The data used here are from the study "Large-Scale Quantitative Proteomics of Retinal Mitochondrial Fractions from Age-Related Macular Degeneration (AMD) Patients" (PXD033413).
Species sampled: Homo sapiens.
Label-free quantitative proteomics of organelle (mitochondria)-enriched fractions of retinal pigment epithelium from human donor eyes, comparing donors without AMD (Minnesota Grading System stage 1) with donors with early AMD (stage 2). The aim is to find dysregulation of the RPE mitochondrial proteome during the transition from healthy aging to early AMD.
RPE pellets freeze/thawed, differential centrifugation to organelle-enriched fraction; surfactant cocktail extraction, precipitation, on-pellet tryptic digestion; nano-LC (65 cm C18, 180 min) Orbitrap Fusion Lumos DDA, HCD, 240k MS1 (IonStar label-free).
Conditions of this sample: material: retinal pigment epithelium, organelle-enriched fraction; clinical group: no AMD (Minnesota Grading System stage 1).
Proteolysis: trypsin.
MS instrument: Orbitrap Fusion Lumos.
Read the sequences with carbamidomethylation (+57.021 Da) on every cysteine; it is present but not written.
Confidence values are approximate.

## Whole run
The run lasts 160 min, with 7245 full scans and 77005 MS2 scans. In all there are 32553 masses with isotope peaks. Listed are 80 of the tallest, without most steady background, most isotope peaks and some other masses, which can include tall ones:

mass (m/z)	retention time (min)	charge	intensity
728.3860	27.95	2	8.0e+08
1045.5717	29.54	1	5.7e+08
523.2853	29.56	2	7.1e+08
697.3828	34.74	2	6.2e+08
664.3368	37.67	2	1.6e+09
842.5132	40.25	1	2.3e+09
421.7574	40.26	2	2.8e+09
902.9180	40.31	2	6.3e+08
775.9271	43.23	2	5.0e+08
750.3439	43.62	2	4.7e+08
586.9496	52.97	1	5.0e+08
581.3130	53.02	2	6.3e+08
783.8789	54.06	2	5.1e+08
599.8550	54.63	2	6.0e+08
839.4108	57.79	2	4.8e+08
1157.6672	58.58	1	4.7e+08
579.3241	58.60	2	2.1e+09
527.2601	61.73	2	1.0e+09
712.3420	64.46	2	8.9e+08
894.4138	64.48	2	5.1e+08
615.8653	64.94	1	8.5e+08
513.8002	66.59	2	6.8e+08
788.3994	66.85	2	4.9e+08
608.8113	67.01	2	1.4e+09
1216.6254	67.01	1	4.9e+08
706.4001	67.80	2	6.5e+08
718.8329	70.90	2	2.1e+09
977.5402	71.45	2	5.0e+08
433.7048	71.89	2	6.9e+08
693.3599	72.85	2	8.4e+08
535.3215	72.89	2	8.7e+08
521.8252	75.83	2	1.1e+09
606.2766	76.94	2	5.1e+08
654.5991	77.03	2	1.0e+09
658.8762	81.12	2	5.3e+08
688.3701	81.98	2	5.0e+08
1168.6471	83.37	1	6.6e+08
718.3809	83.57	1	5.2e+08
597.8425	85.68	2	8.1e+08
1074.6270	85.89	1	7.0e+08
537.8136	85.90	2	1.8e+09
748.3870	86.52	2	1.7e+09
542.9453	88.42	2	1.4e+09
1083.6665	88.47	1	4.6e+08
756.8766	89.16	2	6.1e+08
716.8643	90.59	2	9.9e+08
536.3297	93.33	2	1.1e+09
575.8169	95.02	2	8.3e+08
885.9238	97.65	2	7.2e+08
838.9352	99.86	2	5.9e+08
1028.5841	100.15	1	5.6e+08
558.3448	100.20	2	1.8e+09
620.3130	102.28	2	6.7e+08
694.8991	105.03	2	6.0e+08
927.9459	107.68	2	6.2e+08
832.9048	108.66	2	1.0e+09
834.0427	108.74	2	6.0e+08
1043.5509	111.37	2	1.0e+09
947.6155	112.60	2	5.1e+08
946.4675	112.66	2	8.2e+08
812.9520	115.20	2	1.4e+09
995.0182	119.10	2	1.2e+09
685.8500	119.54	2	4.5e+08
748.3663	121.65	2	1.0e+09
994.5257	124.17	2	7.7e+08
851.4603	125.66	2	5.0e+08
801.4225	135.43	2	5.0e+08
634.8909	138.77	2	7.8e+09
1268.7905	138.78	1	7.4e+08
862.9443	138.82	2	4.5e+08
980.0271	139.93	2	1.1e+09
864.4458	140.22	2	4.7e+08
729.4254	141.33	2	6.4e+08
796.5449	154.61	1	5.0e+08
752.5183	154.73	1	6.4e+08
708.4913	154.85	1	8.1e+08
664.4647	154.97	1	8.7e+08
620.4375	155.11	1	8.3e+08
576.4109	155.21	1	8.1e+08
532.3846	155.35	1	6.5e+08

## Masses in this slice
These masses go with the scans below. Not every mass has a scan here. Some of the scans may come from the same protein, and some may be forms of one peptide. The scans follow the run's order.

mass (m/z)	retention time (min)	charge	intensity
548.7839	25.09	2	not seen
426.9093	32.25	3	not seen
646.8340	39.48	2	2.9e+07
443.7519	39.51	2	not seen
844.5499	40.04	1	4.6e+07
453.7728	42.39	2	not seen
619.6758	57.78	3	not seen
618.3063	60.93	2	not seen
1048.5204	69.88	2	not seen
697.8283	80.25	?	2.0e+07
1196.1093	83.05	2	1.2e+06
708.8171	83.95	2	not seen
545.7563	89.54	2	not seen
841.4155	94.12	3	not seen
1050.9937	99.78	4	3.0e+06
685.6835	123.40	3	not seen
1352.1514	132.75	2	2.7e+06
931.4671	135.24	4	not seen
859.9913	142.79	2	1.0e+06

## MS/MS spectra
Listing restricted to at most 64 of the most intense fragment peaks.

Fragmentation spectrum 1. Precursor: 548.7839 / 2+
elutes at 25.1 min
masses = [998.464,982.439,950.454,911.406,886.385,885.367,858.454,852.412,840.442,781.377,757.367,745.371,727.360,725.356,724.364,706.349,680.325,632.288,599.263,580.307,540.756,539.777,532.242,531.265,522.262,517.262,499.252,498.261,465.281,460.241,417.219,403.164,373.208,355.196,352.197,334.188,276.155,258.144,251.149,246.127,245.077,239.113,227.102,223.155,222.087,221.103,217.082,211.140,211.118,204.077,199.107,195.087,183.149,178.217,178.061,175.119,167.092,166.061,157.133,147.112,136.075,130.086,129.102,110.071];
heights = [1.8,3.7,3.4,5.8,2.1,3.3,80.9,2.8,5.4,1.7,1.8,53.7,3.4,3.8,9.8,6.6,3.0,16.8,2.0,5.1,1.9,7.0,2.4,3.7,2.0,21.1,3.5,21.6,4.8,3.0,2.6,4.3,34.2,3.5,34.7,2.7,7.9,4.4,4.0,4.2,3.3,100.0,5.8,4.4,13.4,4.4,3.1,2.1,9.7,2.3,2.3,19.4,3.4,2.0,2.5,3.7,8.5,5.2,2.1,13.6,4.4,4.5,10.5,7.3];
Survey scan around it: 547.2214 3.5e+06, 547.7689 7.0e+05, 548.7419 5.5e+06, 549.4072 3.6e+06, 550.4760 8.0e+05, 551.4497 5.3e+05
Assignments:
147.112	y1 +K
276.155	y2 +E
373.208	y3 +P
460.241	y4 +S
517.262	y5 +G
632.288	y6 +D
745.371	y7 +L
858.454	y8 +I
498.261	y9(2+) +H
239.113	b2 +TH
352.197	b3 +I
465.281	b4 +L
580.307	b5 +D
724.364	b7 +GS
950.454	b9 +PE
129.102	y1-H2O
130.086	y1-NH3
258.144	y2-H2O
355.196	y3-H2O
499.252	y5-H2O
727.360	y7-H2O
840.442	y8-H2O
221.103	b2-H2O
334.188	b3-H2O
706.349	b7-H2O
211.118	a2
539.777	precursor-H2O(2+)
199.107	int PE-CO
223.155	int HI-CO
227.102	int PE
251.149	int HI
110.071	imm(H)
Top candidate: THILDGSPEK [99%]
Source protein: Peroxisomal acyl-coenzyme A oxidase 1 (ACOX1, Q15067)

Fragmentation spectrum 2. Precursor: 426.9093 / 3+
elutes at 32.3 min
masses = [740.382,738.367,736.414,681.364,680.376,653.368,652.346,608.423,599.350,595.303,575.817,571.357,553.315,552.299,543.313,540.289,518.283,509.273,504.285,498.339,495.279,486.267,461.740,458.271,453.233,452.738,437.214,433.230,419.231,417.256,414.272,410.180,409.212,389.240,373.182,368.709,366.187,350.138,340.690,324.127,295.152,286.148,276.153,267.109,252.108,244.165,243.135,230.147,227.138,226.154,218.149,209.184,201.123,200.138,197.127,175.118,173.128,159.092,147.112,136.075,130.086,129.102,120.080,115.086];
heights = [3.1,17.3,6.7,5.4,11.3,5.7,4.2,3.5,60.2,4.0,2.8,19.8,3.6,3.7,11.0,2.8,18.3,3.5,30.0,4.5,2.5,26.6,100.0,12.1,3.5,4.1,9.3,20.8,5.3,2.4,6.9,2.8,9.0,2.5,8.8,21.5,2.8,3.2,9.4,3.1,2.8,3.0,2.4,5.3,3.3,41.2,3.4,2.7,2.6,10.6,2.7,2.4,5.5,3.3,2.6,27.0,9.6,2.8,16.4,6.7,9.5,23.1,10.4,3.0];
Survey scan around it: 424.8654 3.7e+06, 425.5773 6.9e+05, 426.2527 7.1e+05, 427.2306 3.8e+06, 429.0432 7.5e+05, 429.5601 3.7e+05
Assignments:
147.112	y1 +K
244.165	y2 +P
414.272	y4 +GL
543.313	y5 +E
680.376	y6 +H
340.690	y6(2+)
286.148	b2 +RE
373.182	b3 +S
486.267	b4 +L
599.350	b5 +L
736.414	b6 +H
368.709	b6(2+)
433.230	b7(2+) +E
461.740	b8(2+) +G
518.283	b9(2+) +L
129.102	y1-H2O
130.086	y1-NH3
226.154	y2-H2O
227.138	y2-NH3
452.738	b8-H2O(2+)
509.273	b9-H2O(2+)
458.271	a4
571.357	a5
173.128	int SL-CO
201.123	int SL
267.109	int HE
437.214	int LHEG
Top candidate: RESLLHEGLPK [99%]
Source protein: Bestrophin-1 (BEST1, O76090)

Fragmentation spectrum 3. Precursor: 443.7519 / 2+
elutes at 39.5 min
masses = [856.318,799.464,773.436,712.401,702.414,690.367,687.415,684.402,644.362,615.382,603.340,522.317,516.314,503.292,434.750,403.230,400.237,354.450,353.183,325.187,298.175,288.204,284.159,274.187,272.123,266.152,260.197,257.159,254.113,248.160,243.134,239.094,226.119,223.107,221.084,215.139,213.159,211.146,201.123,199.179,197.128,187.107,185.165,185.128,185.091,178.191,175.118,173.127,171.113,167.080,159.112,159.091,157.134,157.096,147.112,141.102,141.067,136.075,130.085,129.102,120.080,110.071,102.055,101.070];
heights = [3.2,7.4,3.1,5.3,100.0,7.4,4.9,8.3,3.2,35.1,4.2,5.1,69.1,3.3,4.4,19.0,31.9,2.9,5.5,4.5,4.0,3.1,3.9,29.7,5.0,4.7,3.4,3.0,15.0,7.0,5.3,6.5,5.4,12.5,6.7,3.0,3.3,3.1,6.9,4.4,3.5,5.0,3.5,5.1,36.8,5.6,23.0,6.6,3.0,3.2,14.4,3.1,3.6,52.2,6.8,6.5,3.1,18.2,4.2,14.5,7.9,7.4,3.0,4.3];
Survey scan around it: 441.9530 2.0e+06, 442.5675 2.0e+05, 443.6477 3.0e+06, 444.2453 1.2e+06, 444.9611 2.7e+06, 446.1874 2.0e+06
Assignments:
175.118	y1 +R
274.187	y2 +V
403.230	y3 +E
516.314	y4 +L
615.382	y5 +V
702.414	y6 +S
799.464	y7 +P
400.237	y7(2+)
185.091	b2 +SP
272.123	b3 +S
257.159	y2-NH3
684.402	y6-H2O
167.080	b2-H2O
254.113	b3-H2O
353.183	b4-H2O
157.096	a2
434.750	precursor-H2O(2+)
159.112	int SV-CO
185.165	int VL-CO
187.107	int SV
213.159	int VL
215.139	int LE-CO
243.134	int LE
284.159	int PSV
102.055	imm(E)
Top candidate: SPSVLEVR [99%]
Source protein: Rab-3A-interacting protein (RAB3IP, Q96QF0)

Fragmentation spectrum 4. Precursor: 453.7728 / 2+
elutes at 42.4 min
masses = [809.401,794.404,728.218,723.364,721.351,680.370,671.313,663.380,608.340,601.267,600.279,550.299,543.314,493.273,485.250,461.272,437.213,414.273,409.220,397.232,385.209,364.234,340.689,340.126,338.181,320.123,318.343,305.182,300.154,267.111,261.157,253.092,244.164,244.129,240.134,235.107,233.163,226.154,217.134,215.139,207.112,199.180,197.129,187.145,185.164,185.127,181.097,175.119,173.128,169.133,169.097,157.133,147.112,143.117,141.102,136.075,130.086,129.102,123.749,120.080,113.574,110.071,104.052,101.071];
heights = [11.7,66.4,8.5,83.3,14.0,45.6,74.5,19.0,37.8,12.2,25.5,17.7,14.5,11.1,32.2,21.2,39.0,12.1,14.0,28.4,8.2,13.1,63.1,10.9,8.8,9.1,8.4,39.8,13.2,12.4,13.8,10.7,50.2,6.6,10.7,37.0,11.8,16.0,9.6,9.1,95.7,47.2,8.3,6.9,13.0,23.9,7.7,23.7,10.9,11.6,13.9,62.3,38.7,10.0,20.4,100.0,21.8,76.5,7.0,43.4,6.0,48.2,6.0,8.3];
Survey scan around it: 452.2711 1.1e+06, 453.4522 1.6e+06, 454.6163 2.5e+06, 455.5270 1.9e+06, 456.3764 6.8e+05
Compared with scan 2, this peptide measures about 372.18 Da lighter. Shared peaks include that scan's y1, y2, y4, y5, y6 and y6(2+). Moved by the same mass: that scan's b6 to 364.234 (b3 here).
Assignments:
147.112	y1 +K
244.164	y2 +P
414.273	y4 +GL
543.314	y5 +E
680.370	y6 +H
340.689	y6(2+)
397.232	y7(2+) +L
364.234	b3 +LLH
493.273	b4 +E
550.299	b5 +G
663.380	b6 +L
129.102	y1-H2O
130.086	y1-NH3
226.154	y2-H2O
199.180	a2
300.154	int EGL
437.213	int LHEG
110.071	imm(H)
Top candidate: LLHEGLPK [99%]
Source protein: Bestrophin-1 (BEST1, O76090)

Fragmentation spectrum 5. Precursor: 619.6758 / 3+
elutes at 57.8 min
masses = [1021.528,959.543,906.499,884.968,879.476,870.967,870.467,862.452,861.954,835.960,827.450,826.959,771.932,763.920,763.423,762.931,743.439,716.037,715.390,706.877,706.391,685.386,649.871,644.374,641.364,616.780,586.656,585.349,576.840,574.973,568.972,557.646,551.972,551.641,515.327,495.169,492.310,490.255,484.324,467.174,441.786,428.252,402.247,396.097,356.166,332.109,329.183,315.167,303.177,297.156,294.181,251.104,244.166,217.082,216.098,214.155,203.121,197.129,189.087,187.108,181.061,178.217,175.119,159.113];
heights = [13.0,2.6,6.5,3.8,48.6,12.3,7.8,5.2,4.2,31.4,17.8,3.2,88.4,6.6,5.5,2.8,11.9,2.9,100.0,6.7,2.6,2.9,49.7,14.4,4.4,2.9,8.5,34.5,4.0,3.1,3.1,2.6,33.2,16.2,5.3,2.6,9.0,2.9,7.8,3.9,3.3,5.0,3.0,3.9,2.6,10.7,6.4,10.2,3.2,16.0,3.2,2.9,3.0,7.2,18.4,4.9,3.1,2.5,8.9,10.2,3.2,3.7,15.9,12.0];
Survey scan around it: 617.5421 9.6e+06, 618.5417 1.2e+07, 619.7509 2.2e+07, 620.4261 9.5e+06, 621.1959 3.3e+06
Assignments:
175.119	y1 +R
484.324	y4 +PVI
441.786	y7(2+) +NKR
492.310	y8(2+) +T
585.349	y9(2+) +W
649.871	y10(2+) +E
715.390	y11(2+) +M
771.932	y12(2+) +L
835.960	y13(2+) +Q
557.646	y13(3+)
879.476	y14(2+) +S
586.656	y14(3+)
187.108	b2 +VS
315.167	b3 +Q
428.252	b4 +L
576.840	y9-NH3(2+)
706.391	y11-H2O(2+)
706.877	y11-NH3(2+)
762.931	y12-H2O(2+)
763.423	y12-NH3(2+)
826.959	y13-H2O(2+)
827.450	y13-NH3(2+)
870.467	y14-H2O(2+)
870.967	y14-NH3(2+)
297.156	b3-H2O
159.113	a2
197.129	int PV
216.098	int SQ
329.183	int SQL
763.920	y12-NH3(2+) M+1
Top candidate: VSQLMEWTNKRPVIR [99%]
Source protein: Dolichyl-diphosphooligosaccharide--protein glycosyltransferase subunit MAGT1 (MAGT1, Q9H0U3)

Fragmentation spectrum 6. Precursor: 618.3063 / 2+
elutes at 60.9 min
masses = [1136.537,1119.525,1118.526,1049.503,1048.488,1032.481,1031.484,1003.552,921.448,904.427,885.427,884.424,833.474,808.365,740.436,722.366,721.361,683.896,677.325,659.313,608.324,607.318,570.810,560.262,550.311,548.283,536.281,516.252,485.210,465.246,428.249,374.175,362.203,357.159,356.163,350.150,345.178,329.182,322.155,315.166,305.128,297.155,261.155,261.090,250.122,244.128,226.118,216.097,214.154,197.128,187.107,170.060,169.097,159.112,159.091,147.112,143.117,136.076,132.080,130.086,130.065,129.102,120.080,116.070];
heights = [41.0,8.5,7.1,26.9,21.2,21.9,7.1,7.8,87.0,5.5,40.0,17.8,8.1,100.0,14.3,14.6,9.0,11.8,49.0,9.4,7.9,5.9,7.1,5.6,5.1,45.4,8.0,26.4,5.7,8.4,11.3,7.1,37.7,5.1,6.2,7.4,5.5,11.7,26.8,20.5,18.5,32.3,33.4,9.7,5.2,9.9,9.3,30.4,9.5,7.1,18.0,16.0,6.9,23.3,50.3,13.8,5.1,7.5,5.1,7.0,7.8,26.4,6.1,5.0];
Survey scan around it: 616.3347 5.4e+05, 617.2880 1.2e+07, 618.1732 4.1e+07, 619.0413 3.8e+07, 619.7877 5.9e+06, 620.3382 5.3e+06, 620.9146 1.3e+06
Compared with scan 5, this peptide measures about 621.41 Da lighter. Recurring here: scan 5's b2, b3 and b4.
Assignments:
147.112	y1 +K
261.155	y2 +N
362.203	y3 +T
548.283	y4 +W
677.325	y5 +E
808.365	y6 +M
921.448	y7 +L
1049.503	y8 +Q
1136.537	y9 +S
187.107	b2 +VS
315.166	b3 +Q
428.249	b4 +L
129.102	y1-H2O
130.086	y1-NH3
244.128	y2-NH3
345.178	y3-NH3
659.313	y5-H2O
904.427	y7-NH3
1032.481	y8-NH3
516.252	y8-H2O(2+)
1118.526	y9-H2O
560.262	y9-NH3(2+)
169.097	b2-H2O
297.155	b3-H2O
159.112	a2
216.097	int SQ
261.090	int ME
329.182	int SQL
356.163	int LME-H2O
374.175	int LME
159.091	imm(W)
1119.525	y9-H2O M+1
Top candidate: VSQLMEWTNK [99%]
Source protein: Dolichyl-diphosphooligosaccharide--protein glycosyltransferase subunit MAGT1 (MAGT1, Q9H0U3)
Another precursor seems to contribute: WYYNAAGFNK, charge 2, m/z 617.29; its peaks: b2 350.150, y4 465.246, y5 536.281, y6 607.318, y7 721.361, y8 884.424

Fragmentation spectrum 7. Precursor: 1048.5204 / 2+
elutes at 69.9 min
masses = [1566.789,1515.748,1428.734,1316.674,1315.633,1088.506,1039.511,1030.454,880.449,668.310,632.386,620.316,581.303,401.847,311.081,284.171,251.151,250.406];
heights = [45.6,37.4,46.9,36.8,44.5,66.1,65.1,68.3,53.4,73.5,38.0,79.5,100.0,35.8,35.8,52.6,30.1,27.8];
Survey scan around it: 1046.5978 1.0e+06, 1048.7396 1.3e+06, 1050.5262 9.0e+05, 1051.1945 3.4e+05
Assignments:
284.171	y2 +HK
581.303	y5 +PAE
1088.506	y10
1315.633	y12 +VQ
1428.734	y13 +L
668.310	b6
1515.748	b14
1039.511	precursor-H2O(2+)
251.151	int HL
Top candidate: FPSAQHLVQAGFMTPAEHK [90%]
Source protein: Bestrophin-1 (BEST1, O76090)

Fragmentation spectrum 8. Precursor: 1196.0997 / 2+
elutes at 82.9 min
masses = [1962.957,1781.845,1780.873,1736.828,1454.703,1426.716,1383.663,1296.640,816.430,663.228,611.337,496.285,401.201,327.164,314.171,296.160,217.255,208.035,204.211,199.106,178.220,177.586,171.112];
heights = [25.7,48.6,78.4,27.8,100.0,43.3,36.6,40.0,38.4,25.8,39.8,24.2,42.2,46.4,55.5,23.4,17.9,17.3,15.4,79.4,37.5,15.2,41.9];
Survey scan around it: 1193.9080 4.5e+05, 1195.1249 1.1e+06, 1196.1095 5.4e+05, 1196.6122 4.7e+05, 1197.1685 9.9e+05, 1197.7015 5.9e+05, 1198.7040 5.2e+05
Assignments:
314.171	y3 +PTP
401.201	y4 +S
611.337	y6 +PL
816.430	b7
1296.640	b11
1383.663	b12 +S
1454.703	b13 +A
1780.873	b16 +PQT
199.106	y2-H2O
296.160	y3-H2O
496.285	y5-H2O
1426.716	a13
327.164	int PQT
Top candidate: SAPLYQRPGYYSAPQTPLSPTP [90%]
Source protein: Bestrophin-1 (BEST1, O76090)

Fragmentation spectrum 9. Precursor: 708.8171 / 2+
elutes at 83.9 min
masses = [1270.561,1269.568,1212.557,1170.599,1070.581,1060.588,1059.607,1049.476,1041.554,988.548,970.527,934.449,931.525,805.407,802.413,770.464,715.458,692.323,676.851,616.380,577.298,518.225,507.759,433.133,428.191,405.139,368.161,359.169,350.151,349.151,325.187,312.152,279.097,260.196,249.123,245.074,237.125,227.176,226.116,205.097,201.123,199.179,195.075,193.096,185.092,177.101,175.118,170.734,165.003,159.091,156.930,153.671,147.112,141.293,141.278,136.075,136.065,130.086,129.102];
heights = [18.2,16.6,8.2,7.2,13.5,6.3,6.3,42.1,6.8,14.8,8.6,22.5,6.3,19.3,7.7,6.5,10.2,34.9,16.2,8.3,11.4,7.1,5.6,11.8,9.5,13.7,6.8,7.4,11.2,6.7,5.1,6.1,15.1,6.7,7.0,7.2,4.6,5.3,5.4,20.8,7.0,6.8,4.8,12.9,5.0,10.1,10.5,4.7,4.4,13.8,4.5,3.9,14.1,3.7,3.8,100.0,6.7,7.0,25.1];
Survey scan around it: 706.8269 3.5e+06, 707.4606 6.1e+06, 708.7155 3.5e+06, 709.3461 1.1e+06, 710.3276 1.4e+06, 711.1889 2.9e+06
Assignments:
147.112	y1 +K
260.196	y2 +L
577.298	y5 +N(-17.03)GY
692.323	y6 +D
805.407	y7 +I
934.449	y8 +E
1049.476	y9 +D
1269.568	y11 +GY
205.097	b2 +FG
368.161	b3 +Y
129.102	y1-H2O
130.086	y1-NH3
350.151	b3-H2O
177.101	a2
245.074	int DE
279.097	int YD
433.133	int DN(-17.03)GY
136.075	imm(Y)
1270.561	y11 M+1
Top candidate: FGYDEIDN(-17.03)GYLK [70%]
Source protein: Peroxisomal acyl-coenzyme A oxidase 1 (ACOX1, Q15067), if the peptide is right

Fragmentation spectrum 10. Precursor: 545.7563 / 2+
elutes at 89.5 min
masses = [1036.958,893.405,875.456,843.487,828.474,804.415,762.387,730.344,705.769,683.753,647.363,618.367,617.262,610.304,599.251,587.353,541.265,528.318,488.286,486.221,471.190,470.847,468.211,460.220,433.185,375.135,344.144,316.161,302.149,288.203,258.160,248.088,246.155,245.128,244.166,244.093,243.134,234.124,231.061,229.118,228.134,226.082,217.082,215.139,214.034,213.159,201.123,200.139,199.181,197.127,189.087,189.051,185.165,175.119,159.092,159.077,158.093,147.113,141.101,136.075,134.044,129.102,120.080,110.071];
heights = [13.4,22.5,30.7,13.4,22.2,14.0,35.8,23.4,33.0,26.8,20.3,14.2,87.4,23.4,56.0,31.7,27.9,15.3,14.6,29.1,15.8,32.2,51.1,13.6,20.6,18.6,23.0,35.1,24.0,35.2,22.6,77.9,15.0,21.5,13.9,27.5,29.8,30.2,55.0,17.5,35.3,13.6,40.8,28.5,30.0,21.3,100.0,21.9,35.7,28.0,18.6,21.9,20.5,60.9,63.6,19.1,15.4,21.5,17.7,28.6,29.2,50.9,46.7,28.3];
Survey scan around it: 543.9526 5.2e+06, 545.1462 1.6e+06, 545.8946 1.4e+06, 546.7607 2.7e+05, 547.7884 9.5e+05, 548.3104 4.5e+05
Assignments:
134.044	y1 +D
248.088	y2 +N
243.134	b2 +EI
486.221	b4 +EN
617.262	b5 +M
730.344	b6 +I
231.061	y2-NH3
344.144	y3-NH3
468.211	b4-H2O
599.251	b5-H2O
215.139	a2
375.135	int ENM
Top candidate: EIENMILND [99%]
Source protein: Peroxisomal acyl-coenzyme A oxidase 1 (ACOX1, Q15067)

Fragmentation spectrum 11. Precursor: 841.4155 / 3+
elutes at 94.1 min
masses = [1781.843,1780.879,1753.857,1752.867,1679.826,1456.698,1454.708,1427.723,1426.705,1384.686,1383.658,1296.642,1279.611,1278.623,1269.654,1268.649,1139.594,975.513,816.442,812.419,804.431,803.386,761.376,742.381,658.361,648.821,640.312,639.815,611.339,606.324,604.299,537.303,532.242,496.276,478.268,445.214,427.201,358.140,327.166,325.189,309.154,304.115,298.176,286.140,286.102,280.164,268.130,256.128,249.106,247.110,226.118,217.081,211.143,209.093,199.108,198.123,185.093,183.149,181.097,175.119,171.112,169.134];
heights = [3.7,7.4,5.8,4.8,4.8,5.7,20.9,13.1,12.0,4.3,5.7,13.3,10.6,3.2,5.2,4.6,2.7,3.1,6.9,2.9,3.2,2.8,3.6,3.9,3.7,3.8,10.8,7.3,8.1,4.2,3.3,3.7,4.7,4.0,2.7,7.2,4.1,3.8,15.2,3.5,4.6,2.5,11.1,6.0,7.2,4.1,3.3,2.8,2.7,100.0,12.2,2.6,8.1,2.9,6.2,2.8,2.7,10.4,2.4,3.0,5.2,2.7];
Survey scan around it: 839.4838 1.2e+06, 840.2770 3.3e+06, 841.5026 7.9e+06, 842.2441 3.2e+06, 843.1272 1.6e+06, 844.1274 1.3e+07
Compared with scan 8, this peptide measures about 131.04 Da heavier. Recurring here: scan 8's b7, b11, b12, b13 and b16. Moved by the same mass: scan 8's y3 to 445.214 (y4 here), y4 to 532.242 (y5 here), y6 to 742.381 (y7 here).
Assignments:
247.110	y2 +PM
445.214	y4 +PT
532.242	y5 +S
742.381	y7 +PL
1139.594	y11
256.128	b3 +SAP
816.442	b7
1296.642	b11
648.821	b11(2+)
1383.658	b12 +S
1454.708	b13 +A
1679.826	b15 +PQ
1780.879	b16 +T
427.201	y4-H2O
1278.623	b11-H2O
1279.611	b11-NH3
639.815	b11-H2O(2+)
640.312	b11-NH3(2+)
1268.649	a11
1426.705	a13
1752.867	a16
171.112	int TP-CO
181.097	int TP-H2O
183.149	int PL-CO
185.093	int SP
198.123	int PQ-CO
199.108	int TP
211.143	int PL
226.118	int PQ
268.130	int SPT-H2O
280.164	int PLS-H2O
286.140	int SPT
298.176	int PLS
309.154	int PQT-H2O
327.166	int PQT
496.276	int PLSPT
537.303	int PQTPL
1269.654	a11 M+1
1753.857	a16 M+1
Top candidate: SAPLYQRPGYYSAPQTPLSPTPM [90%]
Source protein: Bestrophin-1 (BEST1, O76090)

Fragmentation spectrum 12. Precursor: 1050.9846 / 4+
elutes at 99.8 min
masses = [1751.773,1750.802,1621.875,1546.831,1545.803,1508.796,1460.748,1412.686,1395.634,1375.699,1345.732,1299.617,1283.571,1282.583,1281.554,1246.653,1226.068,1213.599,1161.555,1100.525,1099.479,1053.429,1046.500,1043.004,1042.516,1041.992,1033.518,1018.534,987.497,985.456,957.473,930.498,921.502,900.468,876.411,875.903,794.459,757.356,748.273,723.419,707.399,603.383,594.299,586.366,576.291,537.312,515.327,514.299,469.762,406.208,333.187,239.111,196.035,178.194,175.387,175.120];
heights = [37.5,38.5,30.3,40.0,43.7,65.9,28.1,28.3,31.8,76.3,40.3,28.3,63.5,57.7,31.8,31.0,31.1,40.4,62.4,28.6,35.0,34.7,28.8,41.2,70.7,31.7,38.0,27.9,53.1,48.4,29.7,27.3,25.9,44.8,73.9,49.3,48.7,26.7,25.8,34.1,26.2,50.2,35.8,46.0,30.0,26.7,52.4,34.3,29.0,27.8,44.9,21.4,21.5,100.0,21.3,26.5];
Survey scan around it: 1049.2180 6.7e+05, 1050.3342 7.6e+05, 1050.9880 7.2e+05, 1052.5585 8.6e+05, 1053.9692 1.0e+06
Assignments:
175.120	y1 +R
515.327	y5
586.366	y6 +A
723.419	y7 +H
794.459	y8 +A
1282.583	y12
1750.802	y16
875.903	y16(2+)
985.456	b9
1099.479	b10 +N
1299.617	b12 +IS
1412.686	b13 +L
876.411	y16(2+) M+1
Top candidate: RASFMGSTFNISLNKEEMEFQPNQEDEEDAHAGIIGR isolated at M+3 [85%]
Source protein: Bestrophin-1 (BEST1, O76090)

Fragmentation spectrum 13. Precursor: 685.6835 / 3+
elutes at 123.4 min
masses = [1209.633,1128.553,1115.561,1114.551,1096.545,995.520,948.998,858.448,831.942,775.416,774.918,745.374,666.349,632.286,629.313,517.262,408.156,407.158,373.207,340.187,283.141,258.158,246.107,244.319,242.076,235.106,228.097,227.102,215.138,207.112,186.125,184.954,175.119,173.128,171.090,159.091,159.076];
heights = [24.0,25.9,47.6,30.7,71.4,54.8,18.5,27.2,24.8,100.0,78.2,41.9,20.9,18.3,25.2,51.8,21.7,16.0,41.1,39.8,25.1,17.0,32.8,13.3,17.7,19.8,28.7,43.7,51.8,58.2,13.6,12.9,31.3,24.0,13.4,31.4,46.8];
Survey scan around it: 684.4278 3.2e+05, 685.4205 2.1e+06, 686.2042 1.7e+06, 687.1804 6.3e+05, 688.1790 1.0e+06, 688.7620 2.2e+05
Compared with scan 1, the neutral mass is about 958.48 Da heavier. Shared peaks include that scan's y3, y5, y6, y7 and y8.
Assignments:
373.207	y3 +PEK
517.262	y5 +GS
632.286	y6 +D
745.374	y7 +L
858.448	y8 +I
995.520	y9 +H
1096.545	y10 +T
1209.633	y11 +L
774.918	y14(2+) +PEL
831.942	y15(2+) +N
948.998	y17(2+) +SF
159.076	b2 +SA
246.107	b3 +S
228.097	b3-H2O
207.112	int SF-CO
215.138	int LT
227.102	int PE
235.106	int SF
340.187	int PEL
775.416	y14(2+) M+1
Top candidate: SASFNPELLTHILDGSPEK [99%]
Source protein: Peroxisomal acyl-coenzyme A oxidase 1 (ACOX1, Q15067)

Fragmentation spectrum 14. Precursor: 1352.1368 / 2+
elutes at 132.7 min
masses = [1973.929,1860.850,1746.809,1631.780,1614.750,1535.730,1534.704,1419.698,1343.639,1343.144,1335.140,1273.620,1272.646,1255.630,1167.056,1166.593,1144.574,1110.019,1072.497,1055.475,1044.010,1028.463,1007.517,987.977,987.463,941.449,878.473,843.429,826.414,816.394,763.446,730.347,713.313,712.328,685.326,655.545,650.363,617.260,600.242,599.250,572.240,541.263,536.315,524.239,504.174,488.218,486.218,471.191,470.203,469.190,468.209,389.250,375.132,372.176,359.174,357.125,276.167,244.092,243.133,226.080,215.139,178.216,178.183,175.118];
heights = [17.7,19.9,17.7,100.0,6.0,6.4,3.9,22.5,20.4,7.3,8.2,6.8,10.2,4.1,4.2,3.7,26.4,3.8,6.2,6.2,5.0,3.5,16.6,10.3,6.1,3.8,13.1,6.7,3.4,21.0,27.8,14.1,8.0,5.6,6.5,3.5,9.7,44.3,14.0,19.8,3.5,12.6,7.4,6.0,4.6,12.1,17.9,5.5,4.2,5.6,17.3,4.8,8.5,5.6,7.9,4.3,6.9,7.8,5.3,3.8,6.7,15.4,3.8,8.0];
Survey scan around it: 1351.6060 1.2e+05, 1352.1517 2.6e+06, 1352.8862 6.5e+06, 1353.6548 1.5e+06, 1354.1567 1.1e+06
Relative to scan 10, the neutral mass is about 1612.76 Da heavier. Recurring here: scan 10's b2, b4, b5 and b6. Shifted by that mass: that scan's y1 to 1746.809 (y14 here), y2 to 1860.850 (y15 here).
Assignments:
175.118	y1 +R
276.167	y2 +T
389.250	y3 +L
536.315	y4 +F
650.363	y5 +N
763.446	y6 +L
878.473	y7 +D
1007.517	y8 +E
1144.574	y9 +H
1419.698	y11 +FQ
1631.780	y13 +PD
816.394	y13(2+)
1746.809	y14 +D
1860.850	y15 +N
1973.929	y16 +L
987.463	y16(2+)
1044.010	y17(2+) +I
243.133	b2 +EI
372.176	b3 +E
486.218	b4 +N
617.260	b5 +M
730.347	b6 +I
843.429	b7 +L
1072.497	b9 +ND
1614.750	y13-NH3
468.209	b4-H2O
469.190	b4-NH3
599.250	b5-H2O
712.328	b6-H2O
713.313	b6-NH3
1055.475	b9-NH3
215.139	a2
1343.144	precursor-H2O(2+)
244.092	int EN
357.125	int ENM-H2O
359.174	int NMI
375.132	int ENM
488.218	int IENM
1343.639	precursor-H2O(2+) M+1
Top candidate: EIENMILNDPDFQHEDLNFLTR [99%]
Source protein: Peroxisomal acyl-coenzyme A oxidase 1 (ACOX1, Q15067)

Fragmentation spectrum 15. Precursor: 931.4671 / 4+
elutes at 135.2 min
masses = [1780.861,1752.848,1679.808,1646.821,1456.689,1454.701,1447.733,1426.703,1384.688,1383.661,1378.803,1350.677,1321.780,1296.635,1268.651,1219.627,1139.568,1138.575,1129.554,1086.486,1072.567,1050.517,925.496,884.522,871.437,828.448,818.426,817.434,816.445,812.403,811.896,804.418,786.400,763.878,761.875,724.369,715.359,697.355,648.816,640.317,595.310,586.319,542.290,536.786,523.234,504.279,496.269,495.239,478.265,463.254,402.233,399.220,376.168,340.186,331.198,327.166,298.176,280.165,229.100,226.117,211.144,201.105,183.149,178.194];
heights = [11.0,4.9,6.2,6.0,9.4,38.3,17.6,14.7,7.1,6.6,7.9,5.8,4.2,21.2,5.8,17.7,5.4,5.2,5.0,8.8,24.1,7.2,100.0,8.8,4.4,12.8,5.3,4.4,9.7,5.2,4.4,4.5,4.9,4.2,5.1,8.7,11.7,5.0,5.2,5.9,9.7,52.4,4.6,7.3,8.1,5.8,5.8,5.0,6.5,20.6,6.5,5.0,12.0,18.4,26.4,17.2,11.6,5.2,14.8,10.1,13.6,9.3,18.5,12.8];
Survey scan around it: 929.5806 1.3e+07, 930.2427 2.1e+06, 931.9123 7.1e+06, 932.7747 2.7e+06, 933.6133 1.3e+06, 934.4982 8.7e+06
Compared with scan 11, the neutral mass is about 1200.61 Da heavier. Recurring here: scan 11's b7, b11, b11(2+), b12, b13, b15 and b16. Shifted by that mass: scan 11's y2 to 1447.733 (y13 here).
Assignments:
331.198	y3 +PSK
402.233	y4 +A
586.319	y6 +PS
715.359	y7 +E
828.448	y8 +L
925.496	y9 +P
463.254	y9(2+)
1072.567	y10 +F
536.786	y10(2+)
1219.627	y11 +F
1350.677	y12 +M
1447.733	y13 +P
724.369	y13(2+)
816.445	b7
1296.635	b11
648.816	b11(2+)
1383.661	b12 +S
1454.701	b13 +A
1679.808	b15 +PQ
1780.861	b16 +T
1138.575	b21(2+)
697.355	y7-H2O
640.317	b11-NH3(2+)
1129.554	b21-H2O(2+)
1426.703	a13
183.149	int PL-CO
201.105	int PM-CO
211.144	int PL
226.117	int PQ
229.100	int PM
280.165	int PLS-H2O
298.176	int PLS
327.166	int PQT
340.186	int PLE
376.168	int PMF
399.220	int TPLS
523.234	int PMFF
595.310	int PLEPSA
Top candidate: SAPLYQRPGYYSAPQTPLSPTPMFFPLEPSAPSK [90%]
Source protein: Bestrophin-1 (BEST1, O76090)
Another precursor seems to contribute: KEGGLGPLNIPLLADVTR, charge 2, m/z 932.04; its peaks: b6 542.290, y8 884.522, y12 1321.780, y13 1378.803

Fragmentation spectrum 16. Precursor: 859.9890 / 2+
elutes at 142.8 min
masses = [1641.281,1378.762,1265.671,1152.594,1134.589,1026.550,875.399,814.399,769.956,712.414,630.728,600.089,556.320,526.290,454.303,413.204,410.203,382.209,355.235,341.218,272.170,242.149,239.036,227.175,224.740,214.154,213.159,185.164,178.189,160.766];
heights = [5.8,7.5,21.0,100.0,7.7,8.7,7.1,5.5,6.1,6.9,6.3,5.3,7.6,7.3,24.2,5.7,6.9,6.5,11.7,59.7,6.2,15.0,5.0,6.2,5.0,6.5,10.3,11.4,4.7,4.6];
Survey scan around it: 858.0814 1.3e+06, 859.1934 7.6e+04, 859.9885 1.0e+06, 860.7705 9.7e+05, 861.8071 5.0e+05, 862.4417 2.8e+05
Assignments:
1152.594	y10
1265.671	y11 +I
1378.762	y12 +I
213.159	b2 +VL
341.218	b3 +Q
454.303	b4 +I
1134.589	y10-H2O
185.164	a2
214.154	int LQ-CO
227.175	int II
242.149	int LQ
355.235	int LQI
Top candidate: VLQIIPESMFTSLLK [90%]
Source protein: WASH complex subunit 5 (WASHC5, Q12768)

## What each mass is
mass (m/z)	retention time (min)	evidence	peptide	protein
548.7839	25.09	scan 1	THILDGSPEK	ACOX1
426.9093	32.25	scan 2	RESLLHEGLPK	BEST1
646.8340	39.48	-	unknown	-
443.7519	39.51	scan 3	SPSVLEVR	RAB3IP
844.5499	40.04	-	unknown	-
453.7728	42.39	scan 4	LLHEGLPK	BEST1
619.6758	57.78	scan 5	VSQLMEWTNKRPVIR	MAGT1
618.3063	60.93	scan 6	VSQLMEWTNK	MAGT1
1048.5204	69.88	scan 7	FPSAQHLVQAGFMTPAEHK	BEST1
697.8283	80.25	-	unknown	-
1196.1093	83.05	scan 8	SAPLYQRPGYYSAPQTPLSPTP	BEST1
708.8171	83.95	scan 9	FGYDEIDN(-17.03)GYLK (uncertain)	ACOX1, if the peptide is right
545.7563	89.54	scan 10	EIENMILND	ACOX1
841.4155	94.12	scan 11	SAPLYQRPGYYSAPQTPLSPTPM	BEST1
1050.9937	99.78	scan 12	RASFMGSTFNISLNKEEMEFQPNQEDEEDAHAGIIGR isolated at M+3	BEST1
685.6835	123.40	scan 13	SASFNPELLTHILDGSPEK	ACOX1
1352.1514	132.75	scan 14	EIENMILNDPDFQHEDLNFLTR	ACOX1
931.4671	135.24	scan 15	SAPLYQRPGYYSAPQTPLSPTPMFFPLEPSAPSK	BEST1
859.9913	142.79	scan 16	VLQIIPESMFTSLLK	WASHC5

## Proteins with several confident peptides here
- Scans 1, 10, 13 and 14: 4 peptides of Peroxisomal acyl-coenzyme A oxidase 1 (ACOX1, Q15067). These scans cover residues 11-29 and 35-56 of its 660 residues. Scan 9 may belong here too.
- Scans 2, 4, 7, 8, 11, 12 and 15: 7 peptides of Bestrophin-1 (BEST1, O76090). These scans cover residues 151-169, 356-392, 417-427 and 455-488 of its 585 residues.
- Scans 5 and 6: 2 peptides of Dolichyl-diphosphooligosaccharide--protein glycosyltransferase subunit MAGT1 (MAGT1, Q9H0U3). These scans cover residues 41-55 of its 335 residues.